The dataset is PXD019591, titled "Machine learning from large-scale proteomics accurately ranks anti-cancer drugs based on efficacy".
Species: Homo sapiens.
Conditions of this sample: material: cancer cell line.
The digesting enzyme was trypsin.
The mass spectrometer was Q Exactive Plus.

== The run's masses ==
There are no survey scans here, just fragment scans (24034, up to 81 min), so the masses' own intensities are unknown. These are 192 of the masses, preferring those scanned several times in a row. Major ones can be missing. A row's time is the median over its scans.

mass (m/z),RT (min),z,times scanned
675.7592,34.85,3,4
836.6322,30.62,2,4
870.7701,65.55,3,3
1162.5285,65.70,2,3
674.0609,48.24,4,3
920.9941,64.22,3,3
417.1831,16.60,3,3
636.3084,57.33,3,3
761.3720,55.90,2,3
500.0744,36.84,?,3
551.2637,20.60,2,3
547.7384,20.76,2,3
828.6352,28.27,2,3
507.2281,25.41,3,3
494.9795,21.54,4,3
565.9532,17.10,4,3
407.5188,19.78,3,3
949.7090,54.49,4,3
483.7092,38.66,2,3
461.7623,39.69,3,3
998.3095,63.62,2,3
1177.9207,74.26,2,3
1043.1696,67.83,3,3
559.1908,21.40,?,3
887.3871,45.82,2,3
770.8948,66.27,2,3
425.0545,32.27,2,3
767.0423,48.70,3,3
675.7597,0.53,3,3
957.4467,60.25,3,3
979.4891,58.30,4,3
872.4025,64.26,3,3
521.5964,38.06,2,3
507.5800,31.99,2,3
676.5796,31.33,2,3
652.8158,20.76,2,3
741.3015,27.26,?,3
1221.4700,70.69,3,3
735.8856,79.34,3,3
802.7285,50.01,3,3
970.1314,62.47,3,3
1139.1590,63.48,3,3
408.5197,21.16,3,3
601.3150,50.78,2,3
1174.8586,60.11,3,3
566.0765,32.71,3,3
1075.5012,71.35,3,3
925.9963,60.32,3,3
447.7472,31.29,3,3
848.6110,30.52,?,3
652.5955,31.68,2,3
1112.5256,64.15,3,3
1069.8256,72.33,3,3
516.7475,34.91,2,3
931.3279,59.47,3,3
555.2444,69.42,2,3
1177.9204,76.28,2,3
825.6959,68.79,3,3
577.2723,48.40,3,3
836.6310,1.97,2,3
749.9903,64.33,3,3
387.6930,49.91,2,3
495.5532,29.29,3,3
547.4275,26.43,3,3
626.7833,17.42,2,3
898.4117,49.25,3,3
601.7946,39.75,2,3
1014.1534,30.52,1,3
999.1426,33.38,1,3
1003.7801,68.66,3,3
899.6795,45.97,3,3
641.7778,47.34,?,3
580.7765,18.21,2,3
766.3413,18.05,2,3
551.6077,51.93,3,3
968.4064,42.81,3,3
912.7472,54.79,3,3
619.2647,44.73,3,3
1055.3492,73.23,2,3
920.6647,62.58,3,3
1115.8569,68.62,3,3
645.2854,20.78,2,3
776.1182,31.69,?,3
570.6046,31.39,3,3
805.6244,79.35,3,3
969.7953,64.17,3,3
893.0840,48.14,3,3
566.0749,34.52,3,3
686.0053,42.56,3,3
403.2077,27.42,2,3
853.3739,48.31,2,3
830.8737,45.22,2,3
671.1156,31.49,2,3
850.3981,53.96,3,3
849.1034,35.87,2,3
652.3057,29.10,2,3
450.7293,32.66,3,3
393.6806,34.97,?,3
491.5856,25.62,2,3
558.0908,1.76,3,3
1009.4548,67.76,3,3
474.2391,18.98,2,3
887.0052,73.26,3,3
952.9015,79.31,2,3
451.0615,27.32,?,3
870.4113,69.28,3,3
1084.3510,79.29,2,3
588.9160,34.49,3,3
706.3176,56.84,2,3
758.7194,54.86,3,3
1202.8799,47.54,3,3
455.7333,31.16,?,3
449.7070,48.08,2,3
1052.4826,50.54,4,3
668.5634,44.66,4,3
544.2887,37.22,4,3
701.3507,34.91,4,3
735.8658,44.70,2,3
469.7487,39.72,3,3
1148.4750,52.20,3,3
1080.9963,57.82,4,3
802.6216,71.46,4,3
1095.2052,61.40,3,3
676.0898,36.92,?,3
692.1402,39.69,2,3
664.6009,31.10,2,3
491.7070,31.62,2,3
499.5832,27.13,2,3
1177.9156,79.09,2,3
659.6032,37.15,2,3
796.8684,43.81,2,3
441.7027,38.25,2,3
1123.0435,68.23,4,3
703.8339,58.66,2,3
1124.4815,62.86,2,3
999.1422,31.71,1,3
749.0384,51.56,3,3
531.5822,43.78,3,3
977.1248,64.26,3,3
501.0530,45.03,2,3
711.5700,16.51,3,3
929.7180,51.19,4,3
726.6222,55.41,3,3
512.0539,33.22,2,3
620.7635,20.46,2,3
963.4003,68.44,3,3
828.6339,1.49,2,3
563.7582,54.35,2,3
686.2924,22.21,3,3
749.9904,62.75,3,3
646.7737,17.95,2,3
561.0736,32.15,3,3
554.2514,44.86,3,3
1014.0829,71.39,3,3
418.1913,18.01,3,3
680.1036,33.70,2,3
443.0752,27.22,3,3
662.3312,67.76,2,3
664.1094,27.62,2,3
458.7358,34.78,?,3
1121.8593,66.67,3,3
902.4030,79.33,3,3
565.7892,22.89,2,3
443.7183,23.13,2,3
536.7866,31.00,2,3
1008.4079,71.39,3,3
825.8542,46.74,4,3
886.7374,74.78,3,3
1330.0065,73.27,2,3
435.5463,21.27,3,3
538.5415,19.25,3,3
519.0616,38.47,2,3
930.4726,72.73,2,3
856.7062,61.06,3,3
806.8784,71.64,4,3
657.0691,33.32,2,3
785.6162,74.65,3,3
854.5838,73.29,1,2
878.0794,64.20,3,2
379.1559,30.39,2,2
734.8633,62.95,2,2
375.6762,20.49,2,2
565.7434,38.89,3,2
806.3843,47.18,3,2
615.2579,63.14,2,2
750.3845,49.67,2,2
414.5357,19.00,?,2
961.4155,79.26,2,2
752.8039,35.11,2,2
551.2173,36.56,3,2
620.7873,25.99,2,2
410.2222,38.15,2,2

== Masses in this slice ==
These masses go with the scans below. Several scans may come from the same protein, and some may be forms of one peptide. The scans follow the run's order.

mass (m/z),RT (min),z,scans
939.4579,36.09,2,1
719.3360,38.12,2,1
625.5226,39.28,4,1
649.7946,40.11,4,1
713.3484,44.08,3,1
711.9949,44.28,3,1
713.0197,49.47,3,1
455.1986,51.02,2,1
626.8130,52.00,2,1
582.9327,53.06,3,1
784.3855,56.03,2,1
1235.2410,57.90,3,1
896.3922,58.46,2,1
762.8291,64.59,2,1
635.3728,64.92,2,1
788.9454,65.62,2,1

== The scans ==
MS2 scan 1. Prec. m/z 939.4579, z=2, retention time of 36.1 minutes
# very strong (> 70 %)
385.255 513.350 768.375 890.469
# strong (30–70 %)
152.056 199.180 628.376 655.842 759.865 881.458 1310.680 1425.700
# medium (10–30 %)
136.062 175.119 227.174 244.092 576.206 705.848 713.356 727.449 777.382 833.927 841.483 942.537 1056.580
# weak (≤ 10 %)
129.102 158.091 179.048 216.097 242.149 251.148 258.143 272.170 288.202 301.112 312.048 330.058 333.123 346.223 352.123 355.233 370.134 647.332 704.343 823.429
Marked peaks:
158.09	y1-NH3
175.12	y1
199.18	a2
216.10	internal NT
227.17	b2
242.15	internal IQ
244.09	internal QD
288.20	y2
301.11	internal QDG
355.23	b3
385.26	y3
513.35	y4
628.38	y5
655.84	y12-H3PO4++
713.36	y13-H3PO4++
727.45	y6
777.38	y14-H3PO4++
833.93	y15-H3PO4++
841.48	y7
890.47	precursor-H3PO4++
942.54	y8
1056.58	y9
1310.68	y12-H3PO4
1425.70	y13-H3PO4
Candidate peptides:
- LIQDGS[Phospho]QNTNVDKPLR	0.99

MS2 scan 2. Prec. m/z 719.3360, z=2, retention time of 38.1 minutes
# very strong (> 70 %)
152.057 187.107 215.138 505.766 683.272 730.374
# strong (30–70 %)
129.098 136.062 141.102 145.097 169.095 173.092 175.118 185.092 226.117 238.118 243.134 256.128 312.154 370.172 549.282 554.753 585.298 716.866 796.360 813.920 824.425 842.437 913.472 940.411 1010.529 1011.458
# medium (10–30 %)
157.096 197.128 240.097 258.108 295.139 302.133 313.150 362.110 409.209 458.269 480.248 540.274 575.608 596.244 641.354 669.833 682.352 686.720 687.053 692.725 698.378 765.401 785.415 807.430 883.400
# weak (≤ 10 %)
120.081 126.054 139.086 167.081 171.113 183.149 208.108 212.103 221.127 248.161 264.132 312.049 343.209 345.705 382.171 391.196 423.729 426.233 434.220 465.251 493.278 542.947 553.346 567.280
Marked peaks:
157.10	internal SP-CO
167.08	internal SP-H2O
169.10	y2-H2O
185.09	internal SP
187.11	y2
215.14	a2
226.12	internal PAG
243.13	b2
256.13	y3-H3PO4
312.15	b3-H2O
313.15	internal SPAG
370.17	y4-H3PO4
409.21	b4-H2O
426.23	internal PAGSI
480.25	b5-H2O
505.77	y11-H3PO4++
549.28	y12-H3PO4++
554.75	y11++
585.30	y6-H3PO4
596.24	y5
683.27	y6
698.38	y7-H3PO4
785.42	y8-H3PO4
796.36	y7
824.43	b9-H2O
842.44	b9
883.40	y8
913.47	y10-H3PO4
940.41	y9
1010.53	y11-H3PO4
1011.46	y10
Candidate peptides:
- ELSPAGSISKNS[Phospho]PA	0.98

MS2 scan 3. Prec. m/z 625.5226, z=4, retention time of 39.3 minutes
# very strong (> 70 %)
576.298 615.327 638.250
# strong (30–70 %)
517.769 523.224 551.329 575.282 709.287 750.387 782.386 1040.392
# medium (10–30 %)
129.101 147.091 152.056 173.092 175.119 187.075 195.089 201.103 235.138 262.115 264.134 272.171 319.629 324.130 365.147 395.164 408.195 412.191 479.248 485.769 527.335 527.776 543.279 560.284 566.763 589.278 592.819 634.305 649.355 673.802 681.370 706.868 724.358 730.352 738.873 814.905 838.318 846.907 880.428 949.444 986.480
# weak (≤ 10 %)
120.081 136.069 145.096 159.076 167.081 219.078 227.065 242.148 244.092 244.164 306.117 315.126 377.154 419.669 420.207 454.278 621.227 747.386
Marked peaks:
175.12	y1
195.09	b2
244.09	internal QD
262.12	b5++
306.12	b3-H2O
319.63	b6++
324.13	b3
377.15	b4-H2O
395.16	b4
419.67	b8++
454.28	y4-CH4SO
517.77	y9-H3PO4++
523.22	b5
551.33	y5-CH4SO
566.76	y9++
575.28	y10-H3PO4++
615.33	y5
621.23	b6-NH3
638.25	b6
673.80	y11++
709.29	b7
730.35	y12++
738.87	y13-H3PO4++
782.39	y14-H3PO4++
838.32	b8
846.91	y15-H3PO4++
1040.39	b10
Candidate peptides:
- HGEAQDAESDLVDGRHS[Phospho]PPM[Oxidation]VR	0.99

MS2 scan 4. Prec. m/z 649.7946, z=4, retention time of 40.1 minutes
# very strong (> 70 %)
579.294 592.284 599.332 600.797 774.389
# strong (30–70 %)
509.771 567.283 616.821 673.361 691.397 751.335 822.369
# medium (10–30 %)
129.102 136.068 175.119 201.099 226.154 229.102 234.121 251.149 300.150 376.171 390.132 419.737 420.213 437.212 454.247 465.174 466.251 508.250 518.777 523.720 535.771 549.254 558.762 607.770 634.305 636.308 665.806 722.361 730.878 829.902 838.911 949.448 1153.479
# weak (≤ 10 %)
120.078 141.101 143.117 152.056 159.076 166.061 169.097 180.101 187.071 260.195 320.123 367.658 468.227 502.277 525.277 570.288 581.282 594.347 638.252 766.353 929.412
Marked peaks:
159.08	internal GE-CO
175.12	y1
187.07	internal GE
229.10	internal PM
251.15	b2
367.66	b7-NH3++
376.17	b7++
437.21	b4
502.28	y4
508.25	b5
509.77	y9-H3PO4++
549.25	y14+++
558.76	y9++
567.28	y10-H3PO4++
599.33	y5
616.82	y11-H3PO4++
636.31	b6
665.81	y11++
673.36	y12-H3PO4++
730.88	y13-H3PO4++
751.34	b7
774.39	y14-H3PO4++
822.37	b8
838.91	y15-H3PO4++
1153.48	b11
Candidate peptides:
- IHGEAQDAESDLVDGRHS[Phospho]PPMVR	0.99

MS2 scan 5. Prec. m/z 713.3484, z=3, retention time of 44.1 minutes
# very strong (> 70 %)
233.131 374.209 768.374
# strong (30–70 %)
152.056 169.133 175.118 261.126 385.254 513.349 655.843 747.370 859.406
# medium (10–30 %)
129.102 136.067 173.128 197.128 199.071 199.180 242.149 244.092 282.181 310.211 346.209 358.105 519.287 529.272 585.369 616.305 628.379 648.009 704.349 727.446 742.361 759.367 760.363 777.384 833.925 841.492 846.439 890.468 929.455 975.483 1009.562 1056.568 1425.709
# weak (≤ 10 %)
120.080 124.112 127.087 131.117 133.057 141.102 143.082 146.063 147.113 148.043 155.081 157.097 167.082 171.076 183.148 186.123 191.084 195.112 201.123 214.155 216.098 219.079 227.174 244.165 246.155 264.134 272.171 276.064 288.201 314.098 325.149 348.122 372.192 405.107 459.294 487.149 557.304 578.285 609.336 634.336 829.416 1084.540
Against scan 1, the neutral mass is about 260.12 Da heavier. The peaks in common include scan 1's y1, y2, y3, y4, y5, y6, y7 and y9.
Marked peaks:
175.12	y1
197.13	b2-CH4SO
199.18	internal IL-CO
214.16	internal IQ-CO
216.10	internal NT
227.17	internal IL
233.13	a2
242.15	internal IQ
244.09	internal QD
261.13	b2
288.20	y2
310.21	b3-CH4SO
374.21	b3
385.25	y3
513.35	y4
628.38	y5
655.84	y12-H3PO4++
727.45	y6
777.38	y14-H3PO4++
833.93	y15-H3PO4++
841.49	y7
890.47	y16-H3PO4++
1056.57	y9
1425.71	y13-H3PO4
Candidate peptides:
- M[Oxidation]ILIQDGS[Phospho]QNTNVDKPLR	0.95

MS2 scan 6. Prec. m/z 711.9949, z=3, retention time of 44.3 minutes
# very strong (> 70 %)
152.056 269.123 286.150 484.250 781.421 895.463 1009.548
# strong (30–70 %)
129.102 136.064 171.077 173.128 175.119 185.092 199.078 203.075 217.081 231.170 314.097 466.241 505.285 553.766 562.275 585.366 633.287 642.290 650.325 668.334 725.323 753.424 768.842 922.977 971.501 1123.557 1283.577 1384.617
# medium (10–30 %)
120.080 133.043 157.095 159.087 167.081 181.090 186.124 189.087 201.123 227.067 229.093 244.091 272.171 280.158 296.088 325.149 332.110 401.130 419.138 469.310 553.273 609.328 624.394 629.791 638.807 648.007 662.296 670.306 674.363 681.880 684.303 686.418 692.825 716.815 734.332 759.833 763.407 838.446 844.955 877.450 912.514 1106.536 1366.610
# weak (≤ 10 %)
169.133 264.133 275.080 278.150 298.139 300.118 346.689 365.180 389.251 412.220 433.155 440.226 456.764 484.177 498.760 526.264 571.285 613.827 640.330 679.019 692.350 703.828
Marked peaks:
133.04	immonium C(cam)
231.17	y2
269.12	b2-NH3
286.15	b2
314.10	internal SED-H2O
332.11	internal SED
412.22	internal PSLN
419.14	internal SEDS
433.16	internal TSED
466.24	b4-H2O
484.25	b4
526.26	internal PSLNN
553.27	b10-H2O++
553.77	b10-NH3++
562.28	y5
633.29	b11-H2O++
642.29	b11++
650.33	b6-H2O
668.33	b6
684.30	b12-NH3++
692.83	b12++
734.33	b13-H2O++
753.42	a7
763.41	b7-H2O
781.42	b7
877.45	b8-H2O
895.46	b8
1106.54	b10-NH3
1123.56	b10
1283.58	b11
1366.61	b12-H2O
1384.62	b12
Candidate peptides:
- ERPTPSLNNNC[Carbamidomethyl]TTSEDSLV	0.99

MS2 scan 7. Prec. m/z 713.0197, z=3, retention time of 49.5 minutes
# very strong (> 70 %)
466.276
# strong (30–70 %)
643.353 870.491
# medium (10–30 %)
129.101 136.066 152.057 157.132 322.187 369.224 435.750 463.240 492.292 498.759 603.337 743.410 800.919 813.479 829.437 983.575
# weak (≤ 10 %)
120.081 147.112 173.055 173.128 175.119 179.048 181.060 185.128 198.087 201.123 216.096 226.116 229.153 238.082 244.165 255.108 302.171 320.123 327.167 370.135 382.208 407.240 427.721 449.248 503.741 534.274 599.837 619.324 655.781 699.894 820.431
Marked peaks:
157.13	a2
173.06	internal GD
173.13	internal SI-CO
175.12	y1
185.13	b2
198.09	internal SQ-H2O
201.12	internal SI
216.10	internal SQ
302.17	y5++
369.22	y3
382.21	b4-H3PO4
407.24	y7++
435.75	y8++
449.25	y4-NH3
466.28	y4
492.29	y9++
599.84	y11++
603.34	y5
643.35	y12++
699.89	y13++
743.41	y14++
800.92	y15++
813.48	y7
820.43	y16-H2O++
829.44	y16++
870.49	y8
983.58	y9
Candidate peptides:
- LAS[Phospho]QGDSISSQLGPIHPPPR	0.99

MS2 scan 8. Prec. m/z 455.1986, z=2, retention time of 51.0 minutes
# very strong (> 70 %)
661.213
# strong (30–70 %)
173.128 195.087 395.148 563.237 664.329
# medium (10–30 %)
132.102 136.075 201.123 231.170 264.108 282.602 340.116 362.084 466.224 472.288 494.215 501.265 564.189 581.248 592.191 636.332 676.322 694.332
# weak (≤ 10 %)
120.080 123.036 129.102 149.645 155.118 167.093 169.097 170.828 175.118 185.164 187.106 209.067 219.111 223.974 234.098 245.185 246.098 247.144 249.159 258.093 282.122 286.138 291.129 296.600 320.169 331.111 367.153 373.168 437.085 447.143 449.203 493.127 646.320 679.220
Marked peaks:
167.09	a2
169.10	internal VS-H2O
173.13	internal SL-CO
187.11	internal VS
195.09	b2
201.12	internal SL
231.17	y2
264.11	b3-H3PO4
291.13	b6-H3PO4++
296.60	b5++
331.11	b6-H2O++
340.12	b6++
362.08	b3
395.15	b4-H3PO4
493.13	b4
494.22	b5-H3PO4
581.25	b6-H3PO4
592.19	b5
661.21	b6-H2O
679.22	b6
694.33	b7-H3PO4
Candidate peptides:
- HGS[Phospho]MVSLV	0.99

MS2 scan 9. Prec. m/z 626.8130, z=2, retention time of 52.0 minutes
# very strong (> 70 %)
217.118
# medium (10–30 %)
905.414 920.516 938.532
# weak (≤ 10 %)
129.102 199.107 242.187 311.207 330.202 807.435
Marked peaks:
199.11	y2-H2O
217.12	y2
242.19	b2
311.21	b3-H3PO4
330.20	y3
905.41	b8-H2O
938.53	b9-H3PO4
Candidate peptides:
- KLS[Phospho]GDQITLPT	0.80
- KLSGDQIT[Phospho]LPT	0.05

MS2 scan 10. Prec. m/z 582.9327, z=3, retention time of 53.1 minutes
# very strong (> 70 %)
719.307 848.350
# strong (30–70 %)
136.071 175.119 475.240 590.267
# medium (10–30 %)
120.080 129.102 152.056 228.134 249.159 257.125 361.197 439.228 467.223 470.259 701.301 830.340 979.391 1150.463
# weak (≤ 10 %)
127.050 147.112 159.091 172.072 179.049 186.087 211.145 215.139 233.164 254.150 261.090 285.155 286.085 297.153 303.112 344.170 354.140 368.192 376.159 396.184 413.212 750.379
Marked peaks:
159.09	immonium W
172.07	internal GN
175.12	y1
186.09	internal NA
228.13	b3
257.13	internal NAA
261.09	internal ME
285.16	internal GIN
303.11	internal GNM
344.17	y2-NH3
361.20	y2
396.18	b5-NH3
413.21	b5
467.22	b6-NH3
475.24	y3
590.27	y4
701.30	y5-H2O
719.31	y5
830.34	y6-H2O
848.35	y6
979.39	y7
1150.46	y9
Candidate peptides:
- GGINAALGNMEEDNWR	0.99

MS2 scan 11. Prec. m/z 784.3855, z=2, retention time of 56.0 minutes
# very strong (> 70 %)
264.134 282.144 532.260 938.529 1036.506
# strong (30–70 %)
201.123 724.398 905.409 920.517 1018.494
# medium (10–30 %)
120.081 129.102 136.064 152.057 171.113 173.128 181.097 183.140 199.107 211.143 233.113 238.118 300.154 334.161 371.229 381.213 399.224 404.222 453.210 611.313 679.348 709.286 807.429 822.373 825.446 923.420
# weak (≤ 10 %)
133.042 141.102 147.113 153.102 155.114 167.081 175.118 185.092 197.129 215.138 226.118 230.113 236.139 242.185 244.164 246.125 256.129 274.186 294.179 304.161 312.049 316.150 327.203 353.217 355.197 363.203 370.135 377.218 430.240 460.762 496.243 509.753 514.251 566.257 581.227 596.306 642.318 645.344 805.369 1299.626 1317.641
Marked peaks:
171.11	internal PT-CO
173.13	internal TV-CO
181.10	internal PT-H2O
197.13	internal IT-H2O
199.11	internal PT
201.12	internal TV
211.14	internal LP
215.14	internal IT
233.11	y2
242.19	b2
282.14	internal PTT-H2O
300.15	internal PTT
316.15	y3-H2O
334.16	y3
399.22	internal PTTV
453.21	b8-H2O++
509.75	b9-H2O++
514.25	y5-H2O
532.26	y5
581.23	b5
611.31	b6-H3PO4
645.34	y6
709.29	b6
724.40	b7-H3PO4
822.37	b7
825.45	b8-H3PO4
905.41	b8-H2O
923.42	b8
938.53	b9-H3PO4
1018.49	b9-H2O
1036.51	b9
1317.64	b12-H2O
Candidate peptides:
- KLS[Phospho]GDQITLPTTVD	0.99

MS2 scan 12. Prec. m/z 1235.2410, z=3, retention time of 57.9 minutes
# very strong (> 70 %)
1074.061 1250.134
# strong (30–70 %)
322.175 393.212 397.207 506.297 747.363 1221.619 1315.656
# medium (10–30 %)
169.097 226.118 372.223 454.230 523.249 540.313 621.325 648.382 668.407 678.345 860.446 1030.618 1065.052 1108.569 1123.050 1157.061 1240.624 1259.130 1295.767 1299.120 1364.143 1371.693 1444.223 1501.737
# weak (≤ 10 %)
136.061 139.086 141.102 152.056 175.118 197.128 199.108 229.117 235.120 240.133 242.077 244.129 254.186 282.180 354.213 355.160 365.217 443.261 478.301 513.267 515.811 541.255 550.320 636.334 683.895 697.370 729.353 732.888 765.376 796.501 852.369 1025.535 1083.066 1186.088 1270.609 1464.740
Marked peaks:
141.10	internal PA-CO
169.10	internal PA
197.13	a2
226.12	internal PQ
229.12	internal LD
235.12	internal PH
282.18	internal LPA
322.18	b3
354.21	y3-H2O
365.22	a4
372.22	y3
393.21	b4
397.21	internal PALD
443.26	y4
454.23	internal PALDG
478.30	a5
506.30	b5
515.81	y9++
523.25	internal PPAQE
540.31	y5
550.32	y10-H3PO4++
621.33	b6
648.38	y12-H3PO4++
668.41	y6
678.35	b7
683.90	y13-H3PO4++
697.37	y12++
732.89	y13++
747.36	b8-H2O
765.38	b8
796.50	y7
860.45	b9-H2O
1025.54	y19-H3PO4++
1030.62	y9
1074.06	y20-H3PO4++
1123.05	y20++
1270.61	y23-H3PO4++
1295.77	y12-H3PO4
1299.12	y24-H3PO4++
Candidate peptides:
- [Gln->pyro-Glu]-QLPALDGSLMGPES[Phospho]PPAQEEEAPVS[Phospho]PHKKPAPQK	0.99

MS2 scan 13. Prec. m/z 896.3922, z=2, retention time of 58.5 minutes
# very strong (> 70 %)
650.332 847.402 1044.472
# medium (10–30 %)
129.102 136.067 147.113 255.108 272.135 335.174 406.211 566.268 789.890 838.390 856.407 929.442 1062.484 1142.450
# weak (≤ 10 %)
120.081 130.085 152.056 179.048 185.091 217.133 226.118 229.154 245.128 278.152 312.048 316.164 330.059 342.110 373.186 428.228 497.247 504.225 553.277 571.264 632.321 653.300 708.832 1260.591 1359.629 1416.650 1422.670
Marked peaks:
120.08	immonium F
129.10	y1-H2O
130.09	y1-NH3
147.11	y1
217.13	internal PF-CO
226.12	internal PQ
245.13	internal PF
255.11	b2-NH3
272.14	b2
278.15	y2
316.16	internal PFA
335.17	y3
373.19	internal PFAG
406.21	y4
497.25	b4
504.23	internal PFAGM
553.28	y5
566.27	b5-H3PO4
571.26	b10-H3PO4++
650.33	y6
653.30	b6-H3PO4
708.83	b13-H3PO4++
789.89	y14-H3PO4++
847.40	precursor-H3PO4++
929.44	b8-H3PO4
1044.47	b9-H3PO4
1142.45	b9
1359.63	b12-H3PO4
1416.65	b13-H3PO4
1422.67	y13-H3PO4
Candidate peptides:
- DRPQS[Phospho]SIYDPFAGMK	0.55
- DRPQSS[Phospho]IYDPFAGMK	0.45

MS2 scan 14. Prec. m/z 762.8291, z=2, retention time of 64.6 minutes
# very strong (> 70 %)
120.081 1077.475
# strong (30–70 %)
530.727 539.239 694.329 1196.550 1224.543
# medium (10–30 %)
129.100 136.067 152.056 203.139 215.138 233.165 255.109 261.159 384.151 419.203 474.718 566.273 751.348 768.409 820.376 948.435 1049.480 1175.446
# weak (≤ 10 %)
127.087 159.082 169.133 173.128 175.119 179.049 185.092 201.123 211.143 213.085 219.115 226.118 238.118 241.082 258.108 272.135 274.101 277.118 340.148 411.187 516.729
Marked peaks:
120.08	immonium F
203.14	y2
233.17	internal FL-CO
255.11	b2-NH3
258.11	internal QE
261.16	internal FL
272.14	b2
277.12	internal EF
419.20	b3
474.72	b8-H3PO4++
539.24	b9-H3PO4++
566.27	b4
694.33	b5
751.35	b6
820.38	b7-H3PO4
948.44	b8-H3PO4
1077.48	b9-H3PO4
1175.45	b9
1224.54	b10-H3PO4
Candidate peptides:
- DRFFQGS[Phospho]QEFLA	0.99

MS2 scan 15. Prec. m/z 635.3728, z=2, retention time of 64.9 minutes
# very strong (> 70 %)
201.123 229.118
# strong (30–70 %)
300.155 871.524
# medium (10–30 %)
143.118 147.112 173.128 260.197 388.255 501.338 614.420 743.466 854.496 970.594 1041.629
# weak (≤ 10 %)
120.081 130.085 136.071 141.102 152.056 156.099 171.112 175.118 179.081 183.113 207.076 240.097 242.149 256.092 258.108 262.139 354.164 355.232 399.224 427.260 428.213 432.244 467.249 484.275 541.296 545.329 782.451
Marked peaks:
130.09	y1-NH3
143.12	internal AV-CO
147.11	y1
171.11	internal AV
201.12	a2
229.12	b2
240.10	internal QE-H2O
242.15	internal LQ
258.11	internal QE
260.20	y2
300.16	b3
355.23	internal LLQ
388.26	y3
399.22	b4
427.26	y7-H2O++
428.21	internal AVQE
484.28	internal QELL
501.34	y4
614.42	y5
743.47	y6
854.50	y7-NH3
871.52	y7
970.59	y8
1041.63	y9
Candidate peptides:
- DIAVQELLQLK	0.99

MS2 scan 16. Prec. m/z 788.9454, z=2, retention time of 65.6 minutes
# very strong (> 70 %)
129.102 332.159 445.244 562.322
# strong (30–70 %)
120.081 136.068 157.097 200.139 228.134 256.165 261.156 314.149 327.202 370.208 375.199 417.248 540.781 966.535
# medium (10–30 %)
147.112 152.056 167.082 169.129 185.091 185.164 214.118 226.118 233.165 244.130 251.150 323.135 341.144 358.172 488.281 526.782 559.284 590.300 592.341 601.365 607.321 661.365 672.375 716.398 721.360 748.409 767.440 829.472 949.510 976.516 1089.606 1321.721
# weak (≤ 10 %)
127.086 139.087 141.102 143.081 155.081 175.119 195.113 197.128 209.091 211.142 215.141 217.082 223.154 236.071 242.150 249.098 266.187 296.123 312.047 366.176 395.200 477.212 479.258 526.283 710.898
Marked peaks:
129.10	y1-H2O
147.11	y1
244.13	y2-NH3
261.16	y2
358.17	y3-NH3
375.20	y3
445.24	b8++
488.28	y4
601.37	y5
672.38	y12-H2O++
716.40	y13-NH3++
976.52	b9
1089.61	b10
Candidate peptides:
- KSSLM[Oxidation]VARSILNNK	0.90

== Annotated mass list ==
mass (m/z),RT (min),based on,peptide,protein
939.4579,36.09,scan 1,LIQDGS[Phospho]QNTNVDKPLR,KHSRP
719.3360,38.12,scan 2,ELSPAGSISKNS[Phospho]PA,PARN
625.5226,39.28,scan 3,HGEAQDAESDLVDGRHS[Phospho]PPM[Oxidation]VR,PRPSAP2
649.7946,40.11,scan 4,IHGEAQDAESDLVDGRHS[Phospho]PPMVR,PRPSAP2
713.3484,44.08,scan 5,M[Oxidation]ILIQDGS[Phospho]QNTNVDKPLR,KHSRP
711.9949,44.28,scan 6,ERPTPSLNNNC[Carbamidomethyl]TTSEDSLV,EPRS1
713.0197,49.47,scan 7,LAS[Phospho]QGDSISSQLGPIHPPPR,KHSRP
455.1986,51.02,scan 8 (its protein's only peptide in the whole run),HGS[Phospho]MVSLV,CERT1 (rests on one peptide)
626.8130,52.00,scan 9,KLS[Phospho]GDQITLPT (site uncertain),EBAG9
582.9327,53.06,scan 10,GGINAALGNMEEDNWR,SDHA
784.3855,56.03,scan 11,KLS[Phospho]GDQITLPTTVD,EBAG9
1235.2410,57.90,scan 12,[Gln->pyro-Glu]-QLPALDGSLMGPES[Phospho]PPAQEEEAPVS[Phospho]PHKKPAPQK,KRI1
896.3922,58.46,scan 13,DRPQS[Phospho]SIYDPFAGMK (site uncertain),PIK3AP1
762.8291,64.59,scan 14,DRFFQGS[Phospho]QEFLA,ZC3HAV1
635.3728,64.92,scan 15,DIAVQELLQLK,EPRS1
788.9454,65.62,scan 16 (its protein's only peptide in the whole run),KSSLM[Oxidation]VARSILNNK,AKAP8L (rests on one peptide)

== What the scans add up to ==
- Scans 1, 5 and 7: 3 peptides of Far upstream element-binding protein 2 (KHSRP, Q92945). These scans cover residues 123-142 and 267-284 of its 711 residues.
- Scans 3 and 4: 2 peptides of Phosphoribosyl pyrophosphate synthase-associated protein 2 (PRPSAP2, O60256). These scans cover residues 210-232 of its 369 residues.
- Scans 6 and 15: 2 peptides of Bifunctional glutamate/proline--tRNA ligase (EPRS1, P07814). These scans cover residues 734-752 and 929-939 of its 1512 residues.
- Scans 9 and 11: 2 peptides of Receptor-binding cancer antigen expressed on SiSo cells (EBAG9, O00559). These scans cover residues 34-47 of its 213 residues.